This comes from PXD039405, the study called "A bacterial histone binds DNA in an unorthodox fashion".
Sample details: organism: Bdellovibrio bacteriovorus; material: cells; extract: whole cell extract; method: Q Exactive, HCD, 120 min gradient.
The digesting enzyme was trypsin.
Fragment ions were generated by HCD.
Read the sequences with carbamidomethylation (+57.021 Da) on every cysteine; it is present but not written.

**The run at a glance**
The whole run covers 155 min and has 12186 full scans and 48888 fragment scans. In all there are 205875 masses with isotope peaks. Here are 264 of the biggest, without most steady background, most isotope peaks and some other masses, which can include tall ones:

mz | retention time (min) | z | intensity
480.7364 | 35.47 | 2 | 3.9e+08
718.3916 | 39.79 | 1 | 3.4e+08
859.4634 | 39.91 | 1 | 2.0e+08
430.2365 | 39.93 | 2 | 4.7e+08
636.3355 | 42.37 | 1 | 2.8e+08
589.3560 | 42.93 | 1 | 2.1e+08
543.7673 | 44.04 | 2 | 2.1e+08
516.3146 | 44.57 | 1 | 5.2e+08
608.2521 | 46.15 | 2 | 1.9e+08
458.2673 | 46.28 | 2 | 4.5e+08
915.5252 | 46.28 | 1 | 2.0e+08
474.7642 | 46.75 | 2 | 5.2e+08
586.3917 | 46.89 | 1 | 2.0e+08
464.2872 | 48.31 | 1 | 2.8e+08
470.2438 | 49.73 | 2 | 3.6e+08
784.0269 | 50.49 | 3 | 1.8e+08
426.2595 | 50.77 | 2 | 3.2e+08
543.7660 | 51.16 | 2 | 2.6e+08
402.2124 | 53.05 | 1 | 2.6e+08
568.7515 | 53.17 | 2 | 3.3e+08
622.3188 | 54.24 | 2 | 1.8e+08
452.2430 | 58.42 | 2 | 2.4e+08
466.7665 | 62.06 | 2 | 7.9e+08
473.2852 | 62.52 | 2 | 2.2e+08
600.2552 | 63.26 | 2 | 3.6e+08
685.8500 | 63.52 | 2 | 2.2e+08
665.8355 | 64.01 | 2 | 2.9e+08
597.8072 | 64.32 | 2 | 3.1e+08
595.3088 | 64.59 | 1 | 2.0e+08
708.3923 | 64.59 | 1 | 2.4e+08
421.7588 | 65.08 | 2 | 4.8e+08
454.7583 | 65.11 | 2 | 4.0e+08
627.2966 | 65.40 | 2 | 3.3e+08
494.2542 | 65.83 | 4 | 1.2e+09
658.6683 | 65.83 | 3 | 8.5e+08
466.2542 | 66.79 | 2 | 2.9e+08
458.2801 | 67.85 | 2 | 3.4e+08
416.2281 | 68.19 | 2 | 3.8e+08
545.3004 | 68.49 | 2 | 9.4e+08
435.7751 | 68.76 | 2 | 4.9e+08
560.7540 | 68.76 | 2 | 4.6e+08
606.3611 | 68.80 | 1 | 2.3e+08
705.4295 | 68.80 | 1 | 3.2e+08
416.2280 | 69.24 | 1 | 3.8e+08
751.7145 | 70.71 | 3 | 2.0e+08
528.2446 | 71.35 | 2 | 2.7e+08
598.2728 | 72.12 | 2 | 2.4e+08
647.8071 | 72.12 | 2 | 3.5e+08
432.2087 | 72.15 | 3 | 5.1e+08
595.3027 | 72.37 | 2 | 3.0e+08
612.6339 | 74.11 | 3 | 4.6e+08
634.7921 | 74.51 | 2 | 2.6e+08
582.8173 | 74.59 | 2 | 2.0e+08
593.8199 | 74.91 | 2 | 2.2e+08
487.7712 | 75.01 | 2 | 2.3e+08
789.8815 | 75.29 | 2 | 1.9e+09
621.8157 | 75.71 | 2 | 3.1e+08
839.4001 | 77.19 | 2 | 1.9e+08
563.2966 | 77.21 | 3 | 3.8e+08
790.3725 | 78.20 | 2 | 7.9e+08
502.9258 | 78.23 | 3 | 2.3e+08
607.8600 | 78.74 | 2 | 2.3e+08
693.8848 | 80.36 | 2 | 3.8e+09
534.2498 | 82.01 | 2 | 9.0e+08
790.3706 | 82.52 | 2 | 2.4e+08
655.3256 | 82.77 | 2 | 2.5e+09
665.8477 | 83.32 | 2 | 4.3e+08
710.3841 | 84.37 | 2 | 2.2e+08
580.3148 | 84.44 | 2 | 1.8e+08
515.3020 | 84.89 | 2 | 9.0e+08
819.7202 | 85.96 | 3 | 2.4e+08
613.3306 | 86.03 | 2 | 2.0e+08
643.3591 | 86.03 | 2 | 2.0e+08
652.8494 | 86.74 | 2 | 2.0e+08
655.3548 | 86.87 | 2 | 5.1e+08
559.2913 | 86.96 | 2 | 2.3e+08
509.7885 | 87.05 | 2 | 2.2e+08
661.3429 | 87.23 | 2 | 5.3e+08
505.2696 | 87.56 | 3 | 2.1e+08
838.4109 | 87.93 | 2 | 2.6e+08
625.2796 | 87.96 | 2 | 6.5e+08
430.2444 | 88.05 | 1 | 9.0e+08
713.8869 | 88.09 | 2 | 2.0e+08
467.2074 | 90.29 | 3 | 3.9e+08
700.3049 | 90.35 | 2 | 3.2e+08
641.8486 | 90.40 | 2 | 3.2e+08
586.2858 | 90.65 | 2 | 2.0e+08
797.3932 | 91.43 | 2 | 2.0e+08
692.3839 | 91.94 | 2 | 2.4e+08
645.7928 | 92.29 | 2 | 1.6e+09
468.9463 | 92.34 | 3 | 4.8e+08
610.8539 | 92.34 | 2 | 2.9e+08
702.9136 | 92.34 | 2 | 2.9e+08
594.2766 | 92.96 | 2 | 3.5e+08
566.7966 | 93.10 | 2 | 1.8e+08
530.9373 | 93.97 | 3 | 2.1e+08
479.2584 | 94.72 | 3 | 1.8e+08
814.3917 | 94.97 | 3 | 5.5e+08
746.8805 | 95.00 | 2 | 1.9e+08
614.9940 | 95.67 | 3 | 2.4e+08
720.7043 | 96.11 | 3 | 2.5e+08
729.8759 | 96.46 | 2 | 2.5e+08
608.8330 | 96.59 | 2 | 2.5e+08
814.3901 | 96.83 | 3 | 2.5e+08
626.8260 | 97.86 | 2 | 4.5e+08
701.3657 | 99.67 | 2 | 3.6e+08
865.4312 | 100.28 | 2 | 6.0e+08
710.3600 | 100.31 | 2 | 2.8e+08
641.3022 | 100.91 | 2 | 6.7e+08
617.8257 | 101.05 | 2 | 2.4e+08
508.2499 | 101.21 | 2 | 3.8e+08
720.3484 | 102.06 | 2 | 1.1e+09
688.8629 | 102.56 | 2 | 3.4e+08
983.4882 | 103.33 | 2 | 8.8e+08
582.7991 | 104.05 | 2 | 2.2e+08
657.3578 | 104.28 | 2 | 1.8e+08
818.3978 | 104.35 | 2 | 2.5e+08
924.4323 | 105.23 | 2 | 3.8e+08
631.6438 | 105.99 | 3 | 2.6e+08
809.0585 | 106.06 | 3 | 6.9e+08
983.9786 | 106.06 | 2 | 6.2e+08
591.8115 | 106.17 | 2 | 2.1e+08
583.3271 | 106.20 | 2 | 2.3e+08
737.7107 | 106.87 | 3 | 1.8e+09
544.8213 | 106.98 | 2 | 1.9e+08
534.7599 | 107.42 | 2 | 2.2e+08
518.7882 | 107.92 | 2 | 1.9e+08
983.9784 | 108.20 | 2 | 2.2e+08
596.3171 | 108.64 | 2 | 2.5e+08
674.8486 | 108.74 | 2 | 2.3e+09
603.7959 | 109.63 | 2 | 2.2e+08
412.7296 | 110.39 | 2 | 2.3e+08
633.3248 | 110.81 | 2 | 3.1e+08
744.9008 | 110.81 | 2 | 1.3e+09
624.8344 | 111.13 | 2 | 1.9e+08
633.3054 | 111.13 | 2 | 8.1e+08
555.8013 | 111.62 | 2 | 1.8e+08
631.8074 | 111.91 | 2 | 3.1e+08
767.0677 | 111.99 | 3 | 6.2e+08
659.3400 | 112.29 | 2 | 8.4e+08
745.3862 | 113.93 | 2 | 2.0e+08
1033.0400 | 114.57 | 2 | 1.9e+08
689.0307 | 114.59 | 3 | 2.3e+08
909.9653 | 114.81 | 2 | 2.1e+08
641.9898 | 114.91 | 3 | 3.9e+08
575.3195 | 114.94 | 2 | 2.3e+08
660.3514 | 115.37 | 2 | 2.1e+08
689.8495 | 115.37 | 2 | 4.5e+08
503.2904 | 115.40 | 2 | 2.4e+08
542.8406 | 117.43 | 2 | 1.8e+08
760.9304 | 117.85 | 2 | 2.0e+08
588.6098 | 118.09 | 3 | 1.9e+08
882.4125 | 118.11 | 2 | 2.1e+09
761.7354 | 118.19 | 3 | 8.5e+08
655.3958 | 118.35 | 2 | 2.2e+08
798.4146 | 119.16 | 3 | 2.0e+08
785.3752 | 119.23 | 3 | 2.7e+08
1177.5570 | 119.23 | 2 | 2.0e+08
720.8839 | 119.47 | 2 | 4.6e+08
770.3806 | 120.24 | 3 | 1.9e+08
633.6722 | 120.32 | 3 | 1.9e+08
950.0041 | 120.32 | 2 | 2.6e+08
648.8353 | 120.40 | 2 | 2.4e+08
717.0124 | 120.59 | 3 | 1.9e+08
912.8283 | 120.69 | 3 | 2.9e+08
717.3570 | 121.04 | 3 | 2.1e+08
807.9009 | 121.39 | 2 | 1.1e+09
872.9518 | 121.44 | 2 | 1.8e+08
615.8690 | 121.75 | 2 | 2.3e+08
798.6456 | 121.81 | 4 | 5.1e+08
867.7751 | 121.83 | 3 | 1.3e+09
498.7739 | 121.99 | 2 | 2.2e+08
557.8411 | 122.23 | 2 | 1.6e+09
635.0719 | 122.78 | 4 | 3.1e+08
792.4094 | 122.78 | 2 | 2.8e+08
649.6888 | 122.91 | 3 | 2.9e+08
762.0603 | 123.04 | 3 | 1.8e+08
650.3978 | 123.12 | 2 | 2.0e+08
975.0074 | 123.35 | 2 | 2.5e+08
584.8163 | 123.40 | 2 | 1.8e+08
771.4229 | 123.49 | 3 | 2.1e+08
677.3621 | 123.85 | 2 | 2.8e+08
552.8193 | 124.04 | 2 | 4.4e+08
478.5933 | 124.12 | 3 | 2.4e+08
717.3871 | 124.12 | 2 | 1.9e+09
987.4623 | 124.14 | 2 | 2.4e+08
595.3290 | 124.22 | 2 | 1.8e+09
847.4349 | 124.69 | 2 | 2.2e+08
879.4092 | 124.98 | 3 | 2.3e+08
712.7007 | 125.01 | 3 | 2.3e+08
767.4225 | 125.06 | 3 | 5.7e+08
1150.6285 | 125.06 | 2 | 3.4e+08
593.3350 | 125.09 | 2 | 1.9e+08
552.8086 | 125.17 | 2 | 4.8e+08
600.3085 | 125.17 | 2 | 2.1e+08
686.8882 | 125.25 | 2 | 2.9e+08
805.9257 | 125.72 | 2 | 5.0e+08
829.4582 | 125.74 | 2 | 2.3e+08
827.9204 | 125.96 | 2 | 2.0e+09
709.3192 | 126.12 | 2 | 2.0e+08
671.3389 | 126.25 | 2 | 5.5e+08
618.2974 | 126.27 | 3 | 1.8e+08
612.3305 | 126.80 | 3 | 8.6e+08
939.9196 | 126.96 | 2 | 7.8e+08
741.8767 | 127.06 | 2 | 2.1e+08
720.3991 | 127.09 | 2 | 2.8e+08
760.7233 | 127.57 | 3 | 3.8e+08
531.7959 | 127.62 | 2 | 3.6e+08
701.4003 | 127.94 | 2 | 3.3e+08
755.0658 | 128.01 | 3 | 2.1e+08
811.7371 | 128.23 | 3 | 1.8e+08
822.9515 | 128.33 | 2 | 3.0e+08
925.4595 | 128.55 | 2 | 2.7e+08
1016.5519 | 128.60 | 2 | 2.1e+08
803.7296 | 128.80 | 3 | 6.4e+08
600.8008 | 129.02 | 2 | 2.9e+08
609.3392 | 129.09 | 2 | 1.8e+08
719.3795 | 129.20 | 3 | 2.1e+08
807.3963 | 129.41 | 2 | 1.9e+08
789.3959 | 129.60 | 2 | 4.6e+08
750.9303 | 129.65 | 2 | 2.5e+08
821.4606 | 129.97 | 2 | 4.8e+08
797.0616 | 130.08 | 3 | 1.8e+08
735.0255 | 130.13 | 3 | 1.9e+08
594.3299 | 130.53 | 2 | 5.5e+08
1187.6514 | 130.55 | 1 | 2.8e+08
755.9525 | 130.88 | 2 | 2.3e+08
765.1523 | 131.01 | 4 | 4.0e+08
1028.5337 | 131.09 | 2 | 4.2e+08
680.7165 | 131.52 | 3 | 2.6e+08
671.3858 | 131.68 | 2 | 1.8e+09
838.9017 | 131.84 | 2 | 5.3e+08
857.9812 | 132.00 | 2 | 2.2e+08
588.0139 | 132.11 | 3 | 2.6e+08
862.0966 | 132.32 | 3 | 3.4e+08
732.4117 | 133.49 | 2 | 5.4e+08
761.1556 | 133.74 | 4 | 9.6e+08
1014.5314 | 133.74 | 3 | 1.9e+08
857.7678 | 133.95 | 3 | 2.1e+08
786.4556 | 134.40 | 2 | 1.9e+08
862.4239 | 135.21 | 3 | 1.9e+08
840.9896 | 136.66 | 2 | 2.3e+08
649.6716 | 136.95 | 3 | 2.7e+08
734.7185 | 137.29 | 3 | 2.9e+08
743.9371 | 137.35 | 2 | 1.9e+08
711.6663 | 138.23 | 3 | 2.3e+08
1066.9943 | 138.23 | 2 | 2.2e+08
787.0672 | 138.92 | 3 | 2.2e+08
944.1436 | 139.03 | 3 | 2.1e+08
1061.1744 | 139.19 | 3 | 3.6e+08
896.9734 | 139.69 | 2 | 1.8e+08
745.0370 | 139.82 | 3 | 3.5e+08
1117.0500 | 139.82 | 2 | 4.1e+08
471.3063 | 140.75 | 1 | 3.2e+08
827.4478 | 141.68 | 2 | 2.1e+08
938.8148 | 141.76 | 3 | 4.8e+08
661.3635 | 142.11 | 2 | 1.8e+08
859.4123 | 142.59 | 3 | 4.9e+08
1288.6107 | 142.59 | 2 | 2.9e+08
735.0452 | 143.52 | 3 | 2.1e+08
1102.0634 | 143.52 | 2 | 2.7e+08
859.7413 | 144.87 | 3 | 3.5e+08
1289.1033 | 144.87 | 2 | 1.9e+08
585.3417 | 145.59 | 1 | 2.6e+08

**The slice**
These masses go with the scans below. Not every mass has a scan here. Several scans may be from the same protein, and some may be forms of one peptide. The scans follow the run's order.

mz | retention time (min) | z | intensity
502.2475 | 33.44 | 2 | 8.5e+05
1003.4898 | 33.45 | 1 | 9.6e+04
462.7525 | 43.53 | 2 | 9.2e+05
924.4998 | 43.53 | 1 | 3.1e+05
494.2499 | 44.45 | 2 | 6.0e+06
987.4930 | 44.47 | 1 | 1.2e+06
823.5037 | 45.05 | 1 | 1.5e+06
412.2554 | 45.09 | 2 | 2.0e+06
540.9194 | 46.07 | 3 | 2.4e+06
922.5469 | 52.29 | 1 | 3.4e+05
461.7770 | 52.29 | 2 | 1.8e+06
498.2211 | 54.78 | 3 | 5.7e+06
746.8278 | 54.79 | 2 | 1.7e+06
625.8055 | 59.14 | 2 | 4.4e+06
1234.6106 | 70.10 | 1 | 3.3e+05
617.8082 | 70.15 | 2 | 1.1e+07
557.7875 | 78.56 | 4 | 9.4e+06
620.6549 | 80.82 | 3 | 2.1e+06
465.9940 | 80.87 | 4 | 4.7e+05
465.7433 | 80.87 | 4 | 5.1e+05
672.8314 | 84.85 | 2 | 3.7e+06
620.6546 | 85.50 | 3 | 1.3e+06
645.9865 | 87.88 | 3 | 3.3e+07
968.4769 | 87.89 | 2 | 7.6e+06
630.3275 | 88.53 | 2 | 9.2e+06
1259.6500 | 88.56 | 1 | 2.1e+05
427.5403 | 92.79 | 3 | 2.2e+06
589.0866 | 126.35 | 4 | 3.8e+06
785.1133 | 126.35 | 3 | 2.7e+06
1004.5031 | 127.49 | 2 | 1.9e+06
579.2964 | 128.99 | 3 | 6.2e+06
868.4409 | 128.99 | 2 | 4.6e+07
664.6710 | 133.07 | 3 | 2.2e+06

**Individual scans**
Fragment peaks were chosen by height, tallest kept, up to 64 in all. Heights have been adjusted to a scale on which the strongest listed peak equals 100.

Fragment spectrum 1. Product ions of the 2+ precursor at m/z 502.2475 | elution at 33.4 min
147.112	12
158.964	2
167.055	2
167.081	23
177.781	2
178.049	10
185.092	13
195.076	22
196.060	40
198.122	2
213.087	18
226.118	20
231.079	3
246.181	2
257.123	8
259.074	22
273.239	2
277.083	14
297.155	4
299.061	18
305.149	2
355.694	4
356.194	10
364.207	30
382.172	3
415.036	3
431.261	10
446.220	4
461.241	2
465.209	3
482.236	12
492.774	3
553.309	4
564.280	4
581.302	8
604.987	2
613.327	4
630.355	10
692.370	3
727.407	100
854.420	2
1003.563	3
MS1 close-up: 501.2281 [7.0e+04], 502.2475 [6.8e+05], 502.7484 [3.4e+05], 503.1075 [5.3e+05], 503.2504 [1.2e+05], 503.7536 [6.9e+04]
Ions assigned: 147.112: y1, 246.181: y2, 431.261: y4, 630.355: y6, 727.407: y7, 364.207: y7 2+, 277.083: b2, 613.327: y6-NH3, 355.694: y7-NH3 2+, 213.087: b2-CH4SO, 259.074: b2-H2O, 198.122: int(PQ-CO), 226.118: int(PQ), 257.123: int(QAG), 297.155: int(PQA), 356.194: int(AGQV), 482.236: int(PQAGQ), 581.302: int(PQAGQV)
Rank 1: EM(ox)PQAGQVK
Confidence: firm, 99%

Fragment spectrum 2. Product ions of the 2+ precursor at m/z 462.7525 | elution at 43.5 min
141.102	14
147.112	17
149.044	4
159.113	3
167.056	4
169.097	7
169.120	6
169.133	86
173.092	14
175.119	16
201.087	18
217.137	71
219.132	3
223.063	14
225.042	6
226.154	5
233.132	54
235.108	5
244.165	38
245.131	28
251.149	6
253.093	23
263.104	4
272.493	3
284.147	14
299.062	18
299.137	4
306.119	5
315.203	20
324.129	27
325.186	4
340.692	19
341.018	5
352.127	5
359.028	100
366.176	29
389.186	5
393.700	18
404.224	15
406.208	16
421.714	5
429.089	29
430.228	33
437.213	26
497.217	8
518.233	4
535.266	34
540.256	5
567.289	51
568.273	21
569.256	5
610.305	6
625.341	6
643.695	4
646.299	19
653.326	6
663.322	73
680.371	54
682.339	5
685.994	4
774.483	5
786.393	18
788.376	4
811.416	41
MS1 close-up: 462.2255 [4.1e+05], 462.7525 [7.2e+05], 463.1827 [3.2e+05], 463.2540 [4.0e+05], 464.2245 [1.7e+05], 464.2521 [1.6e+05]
Ions assigned: 147.112: y1, 244.165: y2, 315.203: y3, 430.228: y4, 567.289: y5, 284.147: y5 2+, 680.371: y6, 340.692: y6 2+, 811.416: y7, 406.208: y7 2+, 245.131: b2, 610.305: b5, 226.154: y2-H2O, 663.322: b6-H2O, 217.137: a2, 324.129: int(HDA), 366.176: int(IHD), 437.213: int(IHDA), 497.217: int(MIHD)
Rank 1: IMIHDAPK
Confidence: firm, 99%

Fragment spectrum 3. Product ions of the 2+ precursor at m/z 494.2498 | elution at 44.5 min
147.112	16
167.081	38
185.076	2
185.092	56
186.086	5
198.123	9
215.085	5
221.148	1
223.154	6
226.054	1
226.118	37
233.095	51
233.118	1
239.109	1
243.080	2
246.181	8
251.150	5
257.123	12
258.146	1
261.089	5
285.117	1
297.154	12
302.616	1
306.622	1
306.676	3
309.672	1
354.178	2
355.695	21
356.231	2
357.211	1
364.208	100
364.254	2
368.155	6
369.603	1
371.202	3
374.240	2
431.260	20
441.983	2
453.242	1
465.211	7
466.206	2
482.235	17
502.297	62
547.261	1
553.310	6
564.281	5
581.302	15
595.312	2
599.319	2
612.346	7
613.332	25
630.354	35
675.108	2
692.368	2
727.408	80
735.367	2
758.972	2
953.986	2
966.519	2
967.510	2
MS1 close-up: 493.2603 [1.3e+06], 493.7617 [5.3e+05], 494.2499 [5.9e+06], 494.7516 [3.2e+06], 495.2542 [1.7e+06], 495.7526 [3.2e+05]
Compared with scan 1, the neutral mass is about 16.00 Da lighter. Recurring here: that scan's y1, y2, y4, y6, y7 and y7 2+. Moved by the same mass: scan 1's b2 to 261.089.
Ions assigned: 147.112: y1, 246.181: y2, 374.240: y3, 431.260: y4, 502.297: y5, 630.354: y6, 727.408: y7, 364.208: y7 2+, 261.089: b2, 356.231: y3-H2O, 357.211: y3-NH3, 613.332: y6-NH3, 355.695: y7-NH3 2+, 243.080: b2-H2O, 233.095: a2, 186.086: int(GQ), 198.123: int(PQ-CO), 226.118: int(PQ), 257.123: int(QAG), 297.154: int(PQA), 354.178: int(PQAG), 482.235: int(PQAGQ), 581.302: int(PQAGQV)
Rank 1: EMPQAGQVK
Confidence: firm, 99%

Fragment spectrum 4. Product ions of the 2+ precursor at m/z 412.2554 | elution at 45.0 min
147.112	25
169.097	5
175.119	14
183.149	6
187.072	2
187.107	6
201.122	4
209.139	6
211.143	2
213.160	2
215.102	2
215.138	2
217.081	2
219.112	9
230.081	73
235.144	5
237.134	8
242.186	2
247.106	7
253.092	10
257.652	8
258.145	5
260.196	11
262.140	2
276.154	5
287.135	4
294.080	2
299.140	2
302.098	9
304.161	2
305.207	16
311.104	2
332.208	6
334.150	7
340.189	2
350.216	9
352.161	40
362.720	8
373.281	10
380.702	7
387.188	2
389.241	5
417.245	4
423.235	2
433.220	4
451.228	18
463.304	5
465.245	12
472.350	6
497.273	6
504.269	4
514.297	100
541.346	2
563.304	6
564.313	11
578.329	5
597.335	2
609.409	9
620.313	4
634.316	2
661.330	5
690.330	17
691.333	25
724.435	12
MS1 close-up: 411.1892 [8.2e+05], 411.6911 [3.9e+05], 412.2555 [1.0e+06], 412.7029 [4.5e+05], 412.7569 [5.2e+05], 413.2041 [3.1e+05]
Ions assigned: 147.112: y1, 260.196: y2, 373.281: y3, 472.350: y4, 609.409: y5, 305.207: y5 2+, 724.435: y6, 362.720: y6 2+, 215.102: b2, 352.161: b3, 451.228: b4, 564.313: b5, 242.186: y2-H2O, 334.150: b3-H2O, 433.220: b4-H2O, 187.107: a2, 423.235: a4, 350.216: int(HVI), 463.304: int(HVIL), 465.245: int(DHVI)
Rank 1: VDHVILK
Confidence: firm, 99%

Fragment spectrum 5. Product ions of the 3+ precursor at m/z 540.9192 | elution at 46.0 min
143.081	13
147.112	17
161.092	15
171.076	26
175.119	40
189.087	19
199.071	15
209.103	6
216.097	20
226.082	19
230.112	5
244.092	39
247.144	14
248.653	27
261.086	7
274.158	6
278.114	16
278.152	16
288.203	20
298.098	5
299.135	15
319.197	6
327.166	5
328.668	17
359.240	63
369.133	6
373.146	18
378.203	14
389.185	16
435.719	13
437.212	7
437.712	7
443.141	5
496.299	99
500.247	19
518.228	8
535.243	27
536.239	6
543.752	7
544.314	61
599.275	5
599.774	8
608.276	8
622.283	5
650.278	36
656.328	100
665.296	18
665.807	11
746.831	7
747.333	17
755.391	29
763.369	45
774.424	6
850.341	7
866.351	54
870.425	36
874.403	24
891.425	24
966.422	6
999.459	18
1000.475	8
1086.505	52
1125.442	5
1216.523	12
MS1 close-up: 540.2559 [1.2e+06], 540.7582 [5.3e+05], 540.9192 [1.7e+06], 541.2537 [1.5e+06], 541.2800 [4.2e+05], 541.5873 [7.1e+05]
Ions assigned: 175.119: y1, 288.203: y2, 359.240: y3, 496.299: y4, 248.653: y4 2+, 656.328: y5, 328.668: y5 2+, 755.391: y6, 378.203: y6 2+, 870.425: y7, 435.719: y7 2+, 999.459: y8, 1086.505: y9, 543.752: y9 2+, 608.276: y10 2+, 665.296: y11 2+, 746.831: y12 2+, 535.243: b4, 622.283: b5, 866.351: b7, 1125.442: b9, 599.275: y10-H2O 2+, 274.158: b2-H2O, 389.185: b3-NH3, 518.228: b4-NH3, 209.103: int(HA), 216.097: int(NE-CO), 226.082: int(NE-H2O), 244.092: int(NE), 278.114: int(YN), 298.098: int(CH), 369.133: int(CHA)
Rank 1: KYNESEDVCHAIR
Confidence: firm, 99%
Likely also present: STQINEEMK, charge 2, m/z 540.26; its peaks: 147.112: y1, 189.087: b2, 278.152: y2, 536.239: y4, 650.278: y5, 763.369: y6, 891.425: y7

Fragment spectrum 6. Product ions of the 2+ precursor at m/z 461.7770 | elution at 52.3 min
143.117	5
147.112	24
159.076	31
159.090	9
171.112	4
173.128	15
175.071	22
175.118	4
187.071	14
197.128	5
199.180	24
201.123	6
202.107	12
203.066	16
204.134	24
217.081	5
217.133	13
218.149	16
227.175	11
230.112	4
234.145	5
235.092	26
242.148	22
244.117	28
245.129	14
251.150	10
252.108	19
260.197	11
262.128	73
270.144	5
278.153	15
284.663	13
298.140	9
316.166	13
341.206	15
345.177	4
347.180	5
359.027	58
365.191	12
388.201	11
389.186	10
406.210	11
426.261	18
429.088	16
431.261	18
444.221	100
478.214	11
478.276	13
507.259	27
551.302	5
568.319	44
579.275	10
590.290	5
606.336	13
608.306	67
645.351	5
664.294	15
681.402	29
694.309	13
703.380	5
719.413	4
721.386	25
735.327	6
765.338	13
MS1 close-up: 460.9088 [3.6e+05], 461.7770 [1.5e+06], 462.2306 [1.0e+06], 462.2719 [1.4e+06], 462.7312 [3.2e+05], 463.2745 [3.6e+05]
Ions assigned: 147.112: y1, 204.134: y2, 431.261: y4, 568.319: y5, 284.663: y5 2+, 681.402: y6, 341.206: y6 2+, 426.261: y8 2+, 242.148: b3, 606.336: b6, 719.413: b7, 365.191: int(LHN), 478.276: int(LLHN)
Rank 1: AGLLHNIGK
Confidence: firm, 99%

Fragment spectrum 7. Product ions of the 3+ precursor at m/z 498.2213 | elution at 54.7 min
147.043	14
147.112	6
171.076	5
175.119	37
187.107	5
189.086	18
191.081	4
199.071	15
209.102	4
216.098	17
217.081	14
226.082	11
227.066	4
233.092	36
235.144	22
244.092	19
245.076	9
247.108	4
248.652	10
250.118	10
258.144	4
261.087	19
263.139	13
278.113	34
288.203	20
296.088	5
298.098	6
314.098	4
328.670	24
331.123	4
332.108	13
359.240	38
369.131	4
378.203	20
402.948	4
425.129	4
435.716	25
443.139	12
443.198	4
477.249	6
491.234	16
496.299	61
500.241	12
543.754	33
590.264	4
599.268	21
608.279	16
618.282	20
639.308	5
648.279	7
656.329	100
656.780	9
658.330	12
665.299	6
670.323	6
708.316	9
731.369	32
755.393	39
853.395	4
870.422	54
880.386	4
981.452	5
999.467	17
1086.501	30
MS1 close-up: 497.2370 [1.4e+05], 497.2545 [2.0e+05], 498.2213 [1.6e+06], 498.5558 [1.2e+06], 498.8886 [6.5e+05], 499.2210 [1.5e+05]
Relative to scan 5, the neutral mass is about 128.09 Da lighter. Recurring here: that scan's y6 2+, y7, y7 2+, y8, y9, y9 2+, y10 2+ and y11 2+.
Ions assigned: 175.119: y1, 288.203: y2, 359.240: y3, 496.299: y4, 248.652: y4 2+, 656.329: y5, 328.670: y5 2+, 755.393: y6, 378.203: y6 2+, 870.422: y7, 435.716: y7 2+, 999.467: y8, 500.241: y8 2+, 1086.501: y9, 543.754: y9 2+, 608.279: y10 2+, 665.299: y11 2+, 278.113: b2, 639.308: y5-NH3, 853.395: y7-NH3, 981.452: y8-H2O, 491.234: y8-H2O 2+, 599.268: y10-H2O 2+, 656.780: y11-NH3 2+, 261.087: b2-NH3, 250.118: a2, 189.086: int(ES-CO), 199.071: int(ES-H2O), 209.102: int(HA), 216.098: int(NE-CO), 217.081: int(ES), 226.082: int(NE-H2O), 227.066: int(ED-H2O), 244.092: int(NE), 245.076: int(ED), 298.098: int(CH), 314.098: int(SED-H2O), 331.123: int(NES), 332.108: int(SED), 369.131: int(CHA)
Rank 1: YNESEDVCHAIR
Confidence: firm, 99%

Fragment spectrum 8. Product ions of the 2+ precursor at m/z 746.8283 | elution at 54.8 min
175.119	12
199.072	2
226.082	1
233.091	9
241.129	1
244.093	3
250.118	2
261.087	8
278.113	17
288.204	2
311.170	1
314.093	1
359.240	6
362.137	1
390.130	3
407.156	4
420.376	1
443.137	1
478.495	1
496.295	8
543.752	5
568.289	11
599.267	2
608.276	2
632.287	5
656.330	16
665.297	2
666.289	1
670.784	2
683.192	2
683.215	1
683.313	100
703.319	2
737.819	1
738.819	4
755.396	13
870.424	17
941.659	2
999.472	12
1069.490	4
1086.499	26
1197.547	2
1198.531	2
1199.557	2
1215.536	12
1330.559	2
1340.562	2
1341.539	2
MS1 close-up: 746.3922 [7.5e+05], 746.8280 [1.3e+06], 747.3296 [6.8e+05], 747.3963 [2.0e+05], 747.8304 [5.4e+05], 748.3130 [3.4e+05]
The same neutral mass as scan 7, in a different charge state and at about the same time. The peaks in common include scan 7's y5, y6, y7, y8, y9, y9 2+, y10 2+ and y11 2+.
Ions assigned: 175.119: y1, 288.204: y2, 359.240: y3, 496.295: y4, 656.330: y5, 755.396: y6, 870.424: y7, 999.472: y8, 1086.499: y9, 543.752: y9 2+, 1215.536: y10, 608.276: y10 2+, 665.297: y11 2+, 278.113: b2, 407.156: b3, 599.267: y10-H2O 2+, 261.087: b2-NH3, 390.130: b3-NH3, 250.118: a2, 737.819: parent-H2O 2+, 226.082: int(NE-H2O), 244.093: int(NE)
Rank 1: YNESEDVCHAIR
Confidence: firm, 99%

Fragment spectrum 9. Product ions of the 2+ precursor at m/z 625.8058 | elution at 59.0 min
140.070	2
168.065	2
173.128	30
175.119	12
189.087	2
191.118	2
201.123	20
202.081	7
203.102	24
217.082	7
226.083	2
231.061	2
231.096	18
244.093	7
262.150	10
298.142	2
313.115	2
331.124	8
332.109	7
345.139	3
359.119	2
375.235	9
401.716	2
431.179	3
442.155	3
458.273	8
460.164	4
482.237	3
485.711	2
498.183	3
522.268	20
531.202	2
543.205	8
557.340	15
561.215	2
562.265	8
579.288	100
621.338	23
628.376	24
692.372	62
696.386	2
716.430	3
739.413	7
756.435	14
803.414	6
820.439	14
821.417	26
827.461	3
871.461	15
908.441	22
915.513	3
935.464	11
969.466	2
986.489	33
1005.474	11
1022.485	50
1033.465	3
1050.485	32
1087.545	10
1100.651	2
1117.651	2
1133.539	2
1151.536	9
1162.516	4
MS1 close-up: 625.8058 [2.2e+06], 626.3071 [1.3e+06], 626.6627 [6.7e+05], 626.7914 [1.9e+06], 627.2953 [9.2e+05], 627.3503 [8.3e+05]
Ions assigned: 175.119: y1, 262.150: y2, 375.235: y3, 522.268: y4, 621.338: y5, 692.372: y6, 820.439: y7, 935.464: y8, 1050.485: y9, 1151.536: y10, 201.123: b2, 431.179: b4, 458.273: y4-CH4SO, 557.340: y5-CH4SO, 628.376: y6-CH4SO, 756.435: y7-CH4SO, 803.414: y7-NH3, 401.716: y7-H2O 2+, 871.461: y8-CH4SO, 986.489: y9-CH4SO, 1033.465: y9-NH3, 298.142: b3-H2O, 173.128: a2, 332.109: int(TDD), 359.119: int(DDQ), 460.164: int(TDDQ)
Rank 1: VTDDQAVM(ox)LSR
Confidence: firm, 99%

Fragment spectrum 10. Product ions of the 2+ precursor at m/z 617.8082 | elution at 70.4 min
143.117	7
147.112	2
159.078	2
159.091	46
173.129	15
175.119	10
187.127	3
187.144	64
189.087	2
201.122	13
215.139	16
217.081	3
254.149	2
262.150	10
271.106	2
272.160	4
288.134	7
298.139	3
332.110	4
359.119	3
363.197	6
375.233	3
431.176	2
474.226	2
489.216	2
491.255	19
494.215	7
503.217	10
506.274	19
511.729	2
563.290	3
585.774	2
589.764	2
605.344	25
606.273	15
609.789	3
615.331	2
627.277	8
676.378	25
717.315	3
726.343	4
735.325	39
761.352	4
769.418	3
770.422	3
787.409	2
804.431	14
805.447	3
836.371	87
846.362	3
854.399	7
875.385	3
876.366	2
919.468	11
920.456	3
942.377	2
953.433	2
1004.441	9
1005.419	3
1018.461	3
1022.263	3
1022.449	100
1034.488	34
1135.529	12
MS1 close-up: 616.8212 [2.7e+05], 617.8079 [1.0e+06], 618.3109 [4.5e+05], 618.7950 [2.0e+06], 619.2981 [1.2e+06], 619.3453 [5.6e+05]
Relative to scan 9, the neutral mass is about 16.00 Da lighter. Shared peaks include scan 9's b2, b4, y1, y2 and y3. Moved by the same mass: that scan's y4 to 506.274, y5 to 605.344, y6 to 676.378, y7 to 804.431, y8 to 919.468.
Ions assigned: 175.119: y1, 262.150: y2, 375.233: y3, 506.274: y4, 605.344: y5, 676.378: y6, 804.431: y7, 919.468: y8, 1034.488: y9, 1135.529: y10, 201.122: b2, 431.176: b4, 787.409: y7-NH3, 298.139: b3-H2O, 173.129: a2, 332.110: int(TDD), 359.119: int(DDQ)
Rank 1: VTDDQAVMLSR
Confidence: firm, 99%

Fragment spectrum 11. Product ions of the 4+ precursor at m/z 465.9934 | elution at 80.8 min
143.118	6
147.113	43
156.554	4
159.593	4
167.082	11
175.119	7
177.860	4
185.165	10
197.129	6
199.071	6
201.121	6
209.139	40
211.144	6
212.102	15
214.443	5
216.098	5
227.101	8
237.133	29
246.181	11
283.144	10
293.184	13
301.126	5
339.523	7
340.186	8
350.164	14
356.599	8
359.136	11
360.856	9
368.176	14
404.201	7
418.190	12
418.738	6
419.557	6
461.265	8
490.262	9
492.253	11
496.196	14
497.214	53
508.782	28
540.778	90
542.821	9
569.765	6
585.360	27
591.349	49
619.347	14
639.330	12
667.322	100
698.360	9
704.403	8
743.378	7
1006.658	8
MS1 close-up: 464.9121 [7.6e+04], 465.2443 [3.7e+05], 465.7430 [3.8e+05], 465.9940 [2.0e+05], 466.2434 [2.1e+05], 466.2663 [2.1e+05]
Ions assigned: 147.113: y1, 246.181: y2, 585.360: y5, 293.184: y5 2+, 492.253: y8 2+, 540.778: y9 2+, 360.856: y9 3+, 237.133: b2, 368.176: b3, 497.214: b4, 667.322: b6, 569.765: b10 2+, 704.403: y6-H2O, 508.782: y9-CH4SO 2+, 350.164: b3-H2O, 209.139: a2, 639.330: a6, 211.144: int(IP), 212.102: int(PN), 227.101: int(PE), 340.186: int(PEL), 359.136: int(PNM(ox)), 496.196: int(PNM(ox)H)
Rank 1: HVMELGIPNM(ox)HPELVK as its M+1 isotope
Confidence: firm, 99%

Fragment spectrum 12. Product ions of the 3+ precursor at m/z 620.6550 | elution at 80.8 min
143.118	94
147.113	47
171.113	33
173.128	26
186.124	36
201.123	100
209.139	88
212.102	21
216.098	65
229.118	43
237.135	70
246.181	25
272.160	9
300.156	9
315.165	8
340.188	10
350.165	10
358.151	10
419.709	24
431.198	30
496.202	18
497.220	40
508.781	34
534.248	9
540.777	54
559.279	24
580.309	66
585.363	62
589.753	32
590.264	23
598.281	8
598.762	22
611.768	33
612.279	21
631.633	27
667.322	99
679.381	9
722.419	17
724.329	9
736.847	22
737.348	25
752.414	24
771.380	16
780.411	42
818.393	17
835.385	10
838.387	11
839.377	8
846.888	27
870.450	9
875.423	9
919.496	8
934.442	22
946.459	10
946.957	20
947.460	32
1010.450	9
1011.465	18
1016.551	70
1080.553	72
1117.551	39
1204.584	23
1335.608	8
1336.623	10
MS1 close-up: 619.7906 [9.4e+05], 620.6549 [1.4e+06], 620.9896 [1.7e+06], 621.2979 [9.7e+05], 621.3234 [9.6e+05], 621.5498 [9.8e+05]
Ions assigned: 147.113: y1, 246.181: y2, 585.363: y5, 722.419: y6, 1080.553: y9, 540.777: y9 2+, 237.135: b2, 497.220: b4, 667.322: b6, 780.411: b7, 919.496: y8-CH4SO, 1016.551: y9-CH4SO, 508.781: y9-CH4SO 2+, 350.165: b3-H2O, 209.139: a2, 752.414: a7, 300.156: int(ELG), 340.188: int(PEL), 431.198: int(MELG)
Rank 1: HVMELGIPNM(ox)HPELVK
Confidence: firm, 99%

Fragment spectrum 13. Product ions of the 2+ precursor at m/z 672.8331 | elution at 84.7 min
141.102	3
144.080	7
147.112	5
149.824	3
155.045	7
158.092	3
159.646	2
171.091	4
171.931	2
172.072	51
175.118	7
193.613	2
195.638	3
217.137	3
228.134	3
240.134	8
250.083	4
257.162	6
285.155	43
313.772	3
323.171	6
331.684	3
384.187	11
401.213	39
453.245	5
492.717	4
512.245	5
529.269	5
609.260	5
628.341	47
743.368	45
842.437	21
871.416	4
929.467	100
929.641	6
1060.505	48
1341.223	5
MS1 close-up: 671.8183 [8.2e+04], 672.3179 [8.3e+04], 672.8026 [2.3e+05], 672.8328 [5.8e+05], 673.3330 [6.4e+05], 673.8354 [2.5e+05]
Ions assigned: 175.118: y1, 401.213: y3, 529.269: y4, 628.341: y5, 743.368: y6, 842.437: y7, 929.467: y8, 1060.505: y9, 172.072: b2, 285.155: b3, 158.092: y1-NH3, 384.187: y3-NH3, 512.245: y4-NH3, 155.045: b2-NH3, 257.162: a3, 228.134: int(NL)
Rank 1: GNLMSVDVQPER
Confidence: firm, 99%

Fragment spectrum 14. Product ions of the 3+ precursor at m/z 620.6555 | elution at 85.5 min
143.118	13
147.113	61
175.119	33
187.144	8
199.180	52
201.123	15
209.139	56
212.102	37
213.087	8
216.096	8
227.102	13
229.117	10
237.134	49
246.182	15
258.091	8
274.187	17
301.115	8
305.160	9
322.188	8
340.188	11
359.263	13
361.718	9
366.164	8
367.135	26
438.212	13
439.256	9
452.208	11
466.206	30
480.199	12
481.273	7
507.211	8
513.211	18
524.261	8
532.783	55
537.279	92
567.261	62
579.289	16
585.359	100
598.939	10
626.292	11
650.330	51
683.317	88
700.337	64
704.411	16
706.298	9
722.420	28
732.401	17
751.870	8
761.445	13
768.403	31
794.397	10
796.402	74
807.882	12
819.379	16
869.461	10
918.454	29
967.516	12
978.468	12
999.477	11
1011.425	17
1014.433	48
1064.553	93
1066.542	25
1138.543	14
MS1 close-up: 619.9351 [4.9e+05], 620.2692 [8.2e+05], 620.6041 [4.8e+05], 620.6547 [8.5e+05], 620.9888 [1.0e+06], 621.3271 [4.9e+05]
Same precursor as scan 12, but 5 min later. A modification may sit on another residue here, which would move the fragments between the two sites. Shared peaks include that scan's b2, y1, y2, y5 and y6.
Ions assigned: 147.113: y1, 246.182: y2, 359.263: y3, 585.359: y5, 722.420: y6, 361.718: y6 2+, 967.516: y8, 1064.553: y9, 532.783: y9 2+, 237.134: b2, 513.211: b4, 626.292: b5, 683.317: b6, 796.402: b7, 1138.543: b10, 807.882: b14 2+, 704.411: y6-H2O, 524.261: y9-NH3 2+, 366.164: b3-H2O, 732.401: b7-CH4SO, 209.139: a2, 768.403: a7, 212.102: int(PN), 227.102: int(PE), 340.188: int(PEL), 439.256: int(PELV), 480.199: int(PNMH), 706.298: int(PNMHPE)
Rank 1: HVM(ox)ELGIPNMHPELVK
Confidence: firm, 99%
Likely also present: GGDHVIAMDDM(ox)YGGTFR, charge 3, m/z 619.93; its peaks: 175.119: y1, 322.188: y2, 367.135: b4, 466.206: b5, 537.279: y5, 579.289: b6, 700.337: y6, 1011.425: b10

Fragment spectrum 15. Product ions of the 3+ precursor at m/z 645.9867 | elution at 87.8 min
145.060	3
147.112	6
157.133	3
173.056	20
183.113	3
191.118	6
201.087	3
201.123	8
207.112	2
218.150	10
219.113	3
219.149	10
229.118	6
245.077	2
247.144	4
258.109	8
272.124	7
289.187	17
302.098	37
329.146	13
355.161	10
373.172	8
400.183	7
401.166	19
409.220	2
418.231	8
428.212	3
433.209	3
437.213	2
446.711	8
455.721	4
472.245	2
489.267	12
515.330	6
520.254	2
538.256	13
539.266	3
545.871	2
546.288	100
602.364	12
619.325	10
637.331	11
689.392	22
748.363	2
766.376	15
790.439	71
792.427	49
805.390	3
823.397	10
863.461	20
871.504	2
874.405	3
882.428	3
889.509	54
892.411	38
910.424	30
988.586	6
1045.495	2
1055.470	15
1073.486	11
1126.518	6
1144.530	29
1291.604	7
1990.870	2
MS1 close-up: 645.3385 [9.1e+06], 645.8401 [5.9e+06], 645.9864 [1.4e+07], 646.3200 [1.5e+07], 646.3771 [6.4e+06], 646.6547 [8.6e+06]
Ions assigned: 147.112: y1, 218.150: y2, 289.187: y3, 418.231: y4, 489.267: y5, 546.288: y6, 792.427: y8, 863.461: y9, 437.213: b4, 219.113: b4 2+, 538.256: b5, 637.331: b6, 766.376: b7, 823.397: b8, 910.424: b9, 455.721: b9 2+, 1073.486: b10, 1144.530: b11, 1291.604: b12, 201.123: y2-NH3, 472.245: y5-NH3, 520.254: b5-H2O, 619.325: b6-H2O, 748.363: b7-H2O, 805.390: b8-H2O, 892.411: b9-H2O, 446.711: b9-H2O 2+, 1055.470: b10-H2O, 1126.518: b11-H2O, 157.133: a2, 409.220: a4, 882.428: a9, 1045.495: a10, 145.060: int(GS), 201.087: int(AE), 219.149: int(FV-CO), 229.118: int(ID), 247.144: int(FV), 258.109: int(GAE), 272.124: int(AEA), 329.146: int(GAEA), 373.172: int(VEGS)
Rank 1: AIDHTVEGSYAFVGAEAAK
Confidence: firm, 99%

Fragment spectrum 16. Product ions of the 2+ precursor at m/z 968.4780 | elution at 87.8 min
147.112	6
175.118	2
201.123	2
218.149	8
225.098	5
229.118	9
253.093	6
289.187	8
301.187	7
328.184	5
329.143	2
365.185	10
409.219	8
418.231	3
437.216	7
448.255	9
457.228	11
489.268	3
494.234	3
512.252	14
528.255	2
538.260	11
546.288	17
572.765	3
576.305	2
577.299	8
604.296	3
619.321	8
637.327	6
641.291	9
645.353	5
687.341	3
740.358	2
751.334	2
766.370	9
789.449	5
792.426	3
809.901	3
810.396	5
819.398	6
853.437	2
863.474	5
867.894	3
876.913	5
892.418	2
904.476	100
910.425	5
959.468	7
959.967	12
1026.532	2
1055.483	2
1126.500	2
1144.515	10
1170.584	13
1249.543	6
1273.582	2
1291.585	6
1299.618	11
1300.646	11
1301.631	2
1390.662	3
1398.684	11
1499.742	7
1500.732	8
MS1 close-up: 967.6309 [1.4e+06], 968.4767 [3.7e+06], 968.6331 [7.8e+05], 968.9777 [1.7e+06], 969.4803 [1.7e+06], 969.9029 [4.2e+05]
The same neutral mass as scan 15, at another charge and at about the same time. Recurring here: that scan's y1, y2, y3, y4, y5, y6, y8 and y9.
Ions assigned: 147.112: y1, 218.149: y2, 289.187: y3, 418.231: y4, 489.268: y5, 546.288: y6, 645.353: y7, 792.426: y8, 863.474: y9, 1026.532: y10, 1170.584: y12, 1299.618: y13, 1398.684: y14, 1499.742: y15, 437.216: b4, 538.260: b5, 637.327: b6, 766.370: b7, 910.425: b9, 1144.515: b11, 572.765: b11 2+, 1291.585: b12, 1390.662: b13, 201.123: y2-NH3, 809.901: y16-H2O 2+, 810.396: y16-NH3 2+, 867.894: y17-NH3 2+, 619.321: b6-H2O, 892.418: b9-H2O, 1055.483: b10-H2O, 1126.500: b11-H2O, 1273.582: b12-H2O, 1500.732: b15-H2O, 409.219: a4, 959.468: parent-H2O 2+, 959.967: parent-NH3 2+, 225.098: int(DH-CO), 229.118: int(ID), 253.093: int(DH), 329.143: int(GAEA)
Rank 1: AIDHTVEGSYAFVGAEAAK
Confidence: firm, 99%

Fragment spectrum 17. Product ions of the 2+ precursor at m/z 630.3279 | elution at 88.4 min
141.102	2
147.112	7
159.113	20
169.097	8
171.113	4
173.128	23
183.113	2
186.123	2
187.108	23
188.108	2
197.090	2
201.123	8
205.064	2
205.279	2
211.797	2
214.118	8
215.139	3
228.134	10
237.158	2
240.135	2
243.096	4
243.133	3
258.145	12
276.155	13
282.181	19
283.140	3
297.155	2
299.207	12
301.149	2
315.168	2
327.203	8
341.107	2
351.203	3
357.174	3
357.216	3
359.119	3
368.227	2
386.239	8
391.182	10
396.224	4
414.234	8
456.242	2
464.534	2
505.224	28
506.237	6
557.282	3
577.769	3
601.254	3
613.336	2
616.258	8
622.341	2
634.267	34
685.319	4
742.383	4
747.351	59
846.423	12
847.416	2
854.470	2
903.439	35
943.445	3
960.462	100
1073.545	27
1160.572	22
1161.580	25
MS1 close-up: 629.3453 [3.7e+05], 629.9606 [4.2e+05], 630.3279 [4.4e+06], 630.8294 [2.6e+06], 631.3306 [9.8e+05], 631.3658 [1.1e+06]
Ions assigned: 147.112: y1, 276.155: y2, 391.182: y3, 505.224: y4, 634.267: y5, 747.351: y6, 846.423: y7, 903.439: y8, 960.462: y9, 1073.545: y10, 1160.572: y11, 187.108: b2, 357.216: b4, 414.234: b5, 258.145: y2-H2O, 616.258: y5-H2O, 169.097: b2-H2O, 282.181: b3-H2O, 396.224: b5-H2O, 159.113: a2, 386.239: a5, 171.113: int(LG), 173.128: int(SL-CO), 183.113: int(SL-H2O), 201.123: int(SL), 214.118: int(GGV), 215.139: int(LE-CO), 228.134: int(LGG), 243.133: int(LE), 315.168: int(SLGG), 327.203: int(LGGV), 341.107: int(END-H2O), 357.174: int(LEN), 359.119: int(END), 456.242: int(VLEN), 1161.580: y11 M+1
Rank 1: VSLGGVLENDEK
Confidence: firm, 99%

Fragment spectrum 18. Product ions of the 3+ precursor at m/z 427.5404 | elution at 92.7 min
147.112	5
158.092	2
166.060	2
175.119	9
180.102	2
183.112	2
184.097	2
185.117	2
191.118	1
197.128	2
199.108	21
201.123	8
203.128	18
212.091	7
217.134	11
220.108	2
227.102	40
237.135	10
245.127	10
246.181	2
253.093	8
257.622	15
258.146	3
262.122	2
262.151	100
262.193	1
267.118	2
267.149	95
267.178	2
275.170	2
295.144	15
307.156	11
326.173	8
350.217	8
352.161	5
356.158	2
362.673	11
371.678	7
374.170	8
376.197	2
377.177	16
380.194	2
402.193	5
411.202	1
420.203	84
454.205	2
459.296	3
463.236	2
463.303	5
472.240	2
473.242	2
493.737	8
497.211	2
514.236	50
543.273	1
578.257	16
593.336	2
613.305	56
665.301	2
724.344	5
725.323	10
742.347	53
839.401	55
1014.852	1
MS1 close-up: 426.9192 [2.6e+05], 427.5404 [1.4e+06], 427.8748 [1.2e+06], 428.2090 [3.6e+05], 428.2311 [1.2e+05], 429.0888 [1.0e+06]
Ions assigned: 175.119: y1, 262.151: y2, 377.177: y3, 514.236: y4, 257.622: y4 2+, 613.305: y5, 307.156: y5 2+, 742.347: y6, 371.678: y6 2+, 839.401: y7, 420.203: y7 2+, 493.737: y8 2+, 295.144: b2, 158.092: y1-NH3, 245.127: y2-NH3, 497.211: y4-NH3, 725.323: y6-NH3, 362.673: y6-H2O 2+, 411.202: y7-H2O 2+, 267.149: a2, 199.108: int(PE-CO), 227.102: int(PE), 237.135: int(VH), 253.093: int(HD), 326.173: int(PEV), 352.161: int(VHD), 356.158: int(FPE-H2O), 374.170: int(FPE), 473.242: int(FPEV), 578.257: int(PEVHD)
Rank 1: FFFPEVHDSR
Confidence: firm, 99%

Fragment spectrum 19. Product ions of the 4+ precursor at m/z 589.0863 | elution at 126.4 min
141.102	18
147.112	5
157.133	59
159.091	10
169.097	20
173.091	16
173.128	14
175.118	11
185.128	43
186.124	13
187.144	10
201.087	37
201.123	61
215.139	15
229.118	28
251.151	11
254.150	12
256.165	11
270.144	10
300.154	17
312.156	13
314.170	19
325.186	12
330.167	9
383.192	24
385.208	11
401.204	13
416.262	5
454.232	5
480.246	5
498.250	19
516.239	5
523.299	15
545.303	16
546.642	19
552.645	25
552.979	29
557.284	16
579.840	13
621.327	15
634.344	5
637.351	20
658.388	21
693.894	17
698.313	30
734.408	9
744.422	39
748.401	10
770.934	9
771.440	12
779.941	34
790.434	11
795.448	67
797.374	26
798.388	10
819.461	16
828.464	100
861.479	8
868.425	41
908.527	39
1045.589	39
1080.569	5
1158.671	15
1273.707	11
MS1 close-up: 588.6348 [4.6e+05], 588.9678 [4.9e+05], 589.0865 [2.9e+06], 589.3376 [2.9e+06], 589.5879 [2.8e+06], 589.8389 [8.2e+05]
Ions assigned: 175.118: y1, 416.262: y3, 545.303: y4, 658.388: y5, 908.527: y7, 1045.589: y8, 523.299: y8 2+, 1158.671: y9, 579.840: y9 2+, 1273.707: y10, 637.351: y10 2+, 693.894: y11 2+, 744.422: y12 2+, 828.464: y14 2+, 552.645: y14 3+, 185.128: b2, 256.165: b3, 385.208: b4, 779.941: b15 2+, 819.461: y14-H2O 2+, 770.934: b15-H2O 2+, 157.133: a2, 141.102: int(PA-CO), 169.097: int(PA), 173.091: int(AT), 173.128: int(LS-CO), 187.144: int(TL-CO), 201.087: int(AE), 201.123: int(LS), 215.139: int(TL), 229.118: int(LD), 251.151: int(LH), 270.144: int(PAT), 312.156: int(ELS-H2O), 314.170: int(LAE), 330.167: int(ELS), 401.204: int(AELS), 552.979: y14 3+ M+1, 771.440: b15-H2O 2+ M+1
Rank 1: ALAELSIPATLDLHLHLEQLR
Confidence: firm, 99%

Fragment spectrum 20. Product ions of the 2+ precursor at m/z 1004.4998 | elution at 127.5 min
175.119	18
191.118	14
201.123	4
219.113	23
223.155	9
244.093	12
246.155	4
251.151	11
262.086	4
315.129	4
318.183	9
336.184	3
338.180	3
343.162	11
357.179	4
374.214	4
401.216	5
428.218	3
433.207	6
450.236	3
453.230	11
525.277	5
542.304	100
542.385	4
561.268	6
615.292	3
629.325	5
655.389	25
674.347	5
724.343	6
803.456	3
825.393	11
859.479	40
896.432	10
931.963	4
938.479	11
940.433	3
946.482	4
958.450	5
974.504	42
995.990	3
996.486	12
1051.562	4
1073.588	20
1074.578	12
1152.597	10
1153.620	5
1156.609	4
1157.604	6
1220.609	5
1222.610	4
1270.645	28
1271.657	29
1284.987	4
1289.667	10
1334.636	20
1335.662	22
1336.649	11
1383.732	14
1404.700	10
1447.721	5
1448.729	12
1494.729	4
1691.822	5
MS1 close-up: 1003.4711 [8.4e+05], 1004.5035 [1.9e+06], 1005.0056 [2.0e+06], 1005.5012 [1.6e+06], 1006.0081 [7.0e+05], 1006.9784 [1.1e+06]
Ions assigned: 175.119: y1, 246.155: y2, 374.214: y3, 542.304: y5, 655.389: y6, 859.479: y8, 974.504: y9, 1073.588: y10, 1220.609: y11, 1334.636: y12, 1447.721: y13, 219.113: b2, 318.183: b3, 433.207: b4, 561.268: b5, 674.347: b6, 525.277: y5-NH3, 1156.609: y11-CH4SO, 1270.645: y12-CH4SO, 1383.732: y13-CH4SO, 191.118: a2, 995.990: parent-NH3 2+, 244.093: int(DQ), 262.086: int(NM(ox)), 343.162: int(VDQ), 357.179: int(DQI), 1157.604: y11-CH4SO M+1, 1271.657: y12-CH4SO M+1
Rank 1: AFVDQINM(ox)VDGFLPAQAR
Confidence: firm, 99%

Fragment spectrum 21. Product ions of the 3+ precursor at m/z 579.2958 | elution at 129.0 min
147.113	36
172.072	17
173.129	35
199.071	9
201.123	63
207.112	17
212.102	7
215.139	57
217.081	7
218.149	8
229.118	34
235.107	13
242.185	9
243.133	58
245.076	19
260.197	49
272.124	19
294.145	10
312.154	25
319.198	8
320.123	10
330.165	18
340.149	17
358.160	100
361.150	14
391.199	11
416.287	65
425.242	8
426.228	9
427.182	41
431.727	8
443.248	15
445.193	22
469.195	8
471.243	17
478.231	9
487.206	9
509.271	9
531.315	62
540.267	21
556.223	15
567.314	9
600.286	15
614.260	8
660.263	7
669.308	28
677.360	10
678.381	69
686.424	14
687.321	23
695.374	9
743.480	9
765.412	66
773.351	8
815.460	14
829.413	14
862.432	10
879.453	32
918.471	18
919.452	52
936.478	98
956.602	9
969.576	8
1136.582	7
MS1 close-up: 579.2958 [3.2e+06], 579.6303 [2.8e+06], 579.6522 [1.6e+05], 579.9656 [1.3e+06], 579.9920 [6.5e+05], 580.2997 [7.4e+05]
Ions assigned: 147.113: y1, 260.197: y2, 416.287: y4, 531.315: y5, 678.381: y6, 765.412: y7, 879.453: y8, 936.478: y9, 1136.582: y11, 243.133: b2, 358.160: b3, 471.243: b4, 600.286: b5, 687.321: b6, 242.185: y2-H2O, 862.432: y8-NH3, 918.471: y9-H2O, 919.452: y9-NH3, 340.149: b3-H2O, 669.308: b6-H2O, 215.139: a2, 330.165: a3, 443.248: a4, 172.072: int(GN), 173.129: int(SI-CO), 199.071: int(ES-H2O), 201.123: int(SI), 207.112: int(SF-CO), 217.081: int(ES), 229.118: int(DL), 235.107: int(SF), 245.076: int(ED), 272.124: int(DGV), 320.123: int(FDG), 445.193: int(DLES), 487.206: int(EDLE)
Rank 1: LEDLESIGNSFDGVLK
Confidence: firm, 99%
Likely also present: VPTPNVSLVDFTFTAK, charge 3, m/z 579.31; its peaks: 218.149: y2, 319.198: y3, 509.271: b5, 567.314: y5, 695.374: b7, 829.413: y7

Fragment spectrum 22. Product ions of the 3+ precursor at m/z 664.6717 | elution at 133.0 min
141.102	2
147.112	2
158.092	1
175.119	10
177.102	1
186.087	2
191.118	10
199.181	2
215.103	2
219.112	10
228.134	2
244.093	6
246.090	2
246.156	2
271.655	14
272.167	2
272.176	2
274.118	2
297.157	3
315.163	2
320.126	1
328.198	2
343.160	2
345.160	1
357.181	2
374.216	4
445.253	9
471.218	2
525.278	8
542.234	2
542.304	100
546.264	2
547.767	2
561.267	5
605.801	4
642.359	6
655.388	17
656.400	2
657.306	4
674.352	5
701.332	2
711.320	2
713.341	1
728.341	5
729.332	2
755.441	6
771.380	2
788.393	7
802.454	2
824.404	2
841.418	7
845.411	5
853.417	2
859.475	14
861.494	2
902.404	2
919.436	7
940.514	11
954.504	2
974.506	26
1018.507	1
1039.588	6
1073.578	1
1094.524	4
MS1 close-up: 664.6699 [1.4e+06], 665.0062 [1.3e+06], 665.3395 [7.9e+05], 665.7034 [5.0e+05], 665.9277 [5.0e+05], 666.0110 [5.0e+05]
Relative to scan 20, the neutral mass is about 15.99 Da lighter. The peaks in common include that scan's y1, y2, y3, y5, y6, y8, y9 and y10.
Ions assigned: 175.119: y1, 246.156: y2, 374.216: y3, 445.253: y4, 542.304: y5, 271.655: y5 2+, 655.388: y6, 328.198: y6 2+, 802.454: y7, 859.475: y8, 974.506: y9, 1073.578: y10, 219.112: b2, 561.267: b5, 674.352: b6, 788.393: b7, 919.436: b8, 1018.507: b9, 158.092: y1-NH3, 525.278: y5-NH3, 902.404: b8-NH3, 191.118: a2, 215.103: int(VD), 228.134: int(IN), 244.093: int(DQ), 246.090: int(NM), 297.157: int(PAQ), 320.126: int(DGF), 343.160: int(VDQ), 345.160: int(NMV), 471.218: int(DQIN)
Rank 1: AFVDQINMVDGFLPAQAR
Confidence: firm, 99%

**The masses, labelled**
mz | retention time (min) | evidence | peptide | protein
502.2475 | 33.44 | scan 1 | EM(ox)PQAGQVK | rny1
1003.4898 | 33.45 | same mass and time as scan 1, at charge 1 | EM(ox)PQAGQVK | rny1
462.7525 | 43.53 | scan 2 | IMIHDAPK | Uncharacterized protein (Q6MJS3)
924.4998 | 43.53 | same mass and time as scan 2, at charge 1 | IMIHDAPK | Uncharacterized protein (Q6MJS3)
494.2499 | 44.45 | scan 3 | EMPQAGQVK | rny1
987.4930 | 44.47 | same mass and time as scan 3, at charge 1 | EMPQAGQVK | rny1
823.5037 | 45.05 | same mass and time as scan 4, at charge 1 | VDHVILK | Uncharacterized protein (Q6MJS3)
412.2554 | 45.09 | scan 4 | VDHVILK | Uncharacterized protein (Q6MJS3)
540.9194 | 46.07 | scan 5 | KYNESEDVCHAIR | rny1
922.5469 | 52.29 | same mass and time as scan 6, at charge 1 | AGLLHNIGK | rny1
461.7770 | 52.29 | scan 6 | AGLLHNIGK | rny1
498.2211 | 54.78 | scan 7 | YNESEDVCHAIR | rny1
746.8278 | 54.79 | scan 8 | YNESEDVCHAIR | rny1
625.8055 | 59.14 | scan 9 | VTDDQAVM(ox)LSR | rny1
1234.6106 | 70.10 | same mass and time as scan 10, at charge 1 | VTDDQAVMLSR | rny1
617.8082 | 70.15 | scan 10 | VTDDQAVMLSR | rny1
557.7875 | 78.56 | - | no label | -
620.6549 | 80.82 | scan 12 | HVMELGIPNM(ox)HPELVK | rny1
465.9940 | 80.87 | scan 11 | HVMELGIPNM(ox)HPELVK as its M+1 isotope | rny1
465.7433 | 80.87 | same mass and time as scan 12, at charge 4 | HVMELGIPNM(ox)HPELVK | rny1
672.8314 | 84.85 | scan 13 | GNLMSVDVQPER | Uncharacterized protein (Q6MJS3)
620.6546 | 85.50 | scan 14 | HVM(ox)ELGIPNMHPELVK | rny1
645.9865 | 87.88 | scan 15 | AIDHTVEGSYAFVGAEAAK | rny1
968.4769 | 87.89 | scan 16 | AIDHTVEGSYAFVGAEAAK | rny1
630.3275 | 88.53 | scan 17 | VSLGGVLENDEK | Uncharacterized protein (Q6MJS3)
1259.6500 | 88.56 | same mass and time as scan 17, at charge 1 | VSLGGVLENDEK | Uncharacterized protein (Q6MJS3)
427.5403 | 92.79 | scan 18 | FFFPEVHDSR | Uncharacterized protein (Q6MJS3)
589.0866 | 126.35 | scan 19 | ALAELSIPATLDLHLHLEQLR | Uncharacterized protein (Q6MJS3)
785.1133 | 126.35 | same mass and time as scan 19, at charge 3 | ALAELSIPATLDLHLHLEQLR | Uncharacterized protein (Q6MJS3)
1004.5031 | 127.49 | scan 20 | AFVDQINM(ox)VDGFLPAQAR | Uncharacterized protein (Q6MJS3)
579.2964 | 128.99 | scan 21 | LEDLESIGNSFDGVLK | rny1
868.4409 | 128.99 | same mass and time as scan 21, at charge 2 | LEDLESIGNSFDGVLK | rny1
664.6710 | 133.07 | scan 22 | AFVDQINMVDGFLPAQAR | Uncharacterized protein (Q6MJS3)

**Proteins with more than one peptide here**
- Scans 1, 3, 5, 6, 7, 8, 9, 10, 11, 12, 14, 15, 16 and 21: 8 peptides of Ribonuclease Y 1 (rny1, Q6MNQ3). These scans cover residues 307-322, 365-405, 446-461, 480-490 and 499-507 of its 521 residues.
- Scans 2, 4, 13, 17, 18, 19, 20 and 22: 7 peptides of Uncharacterized protein (Bd2696, Q6MJS3). These scans cover residues 5-11, 18-50, 72-97 and 133-154 of its 163 residues.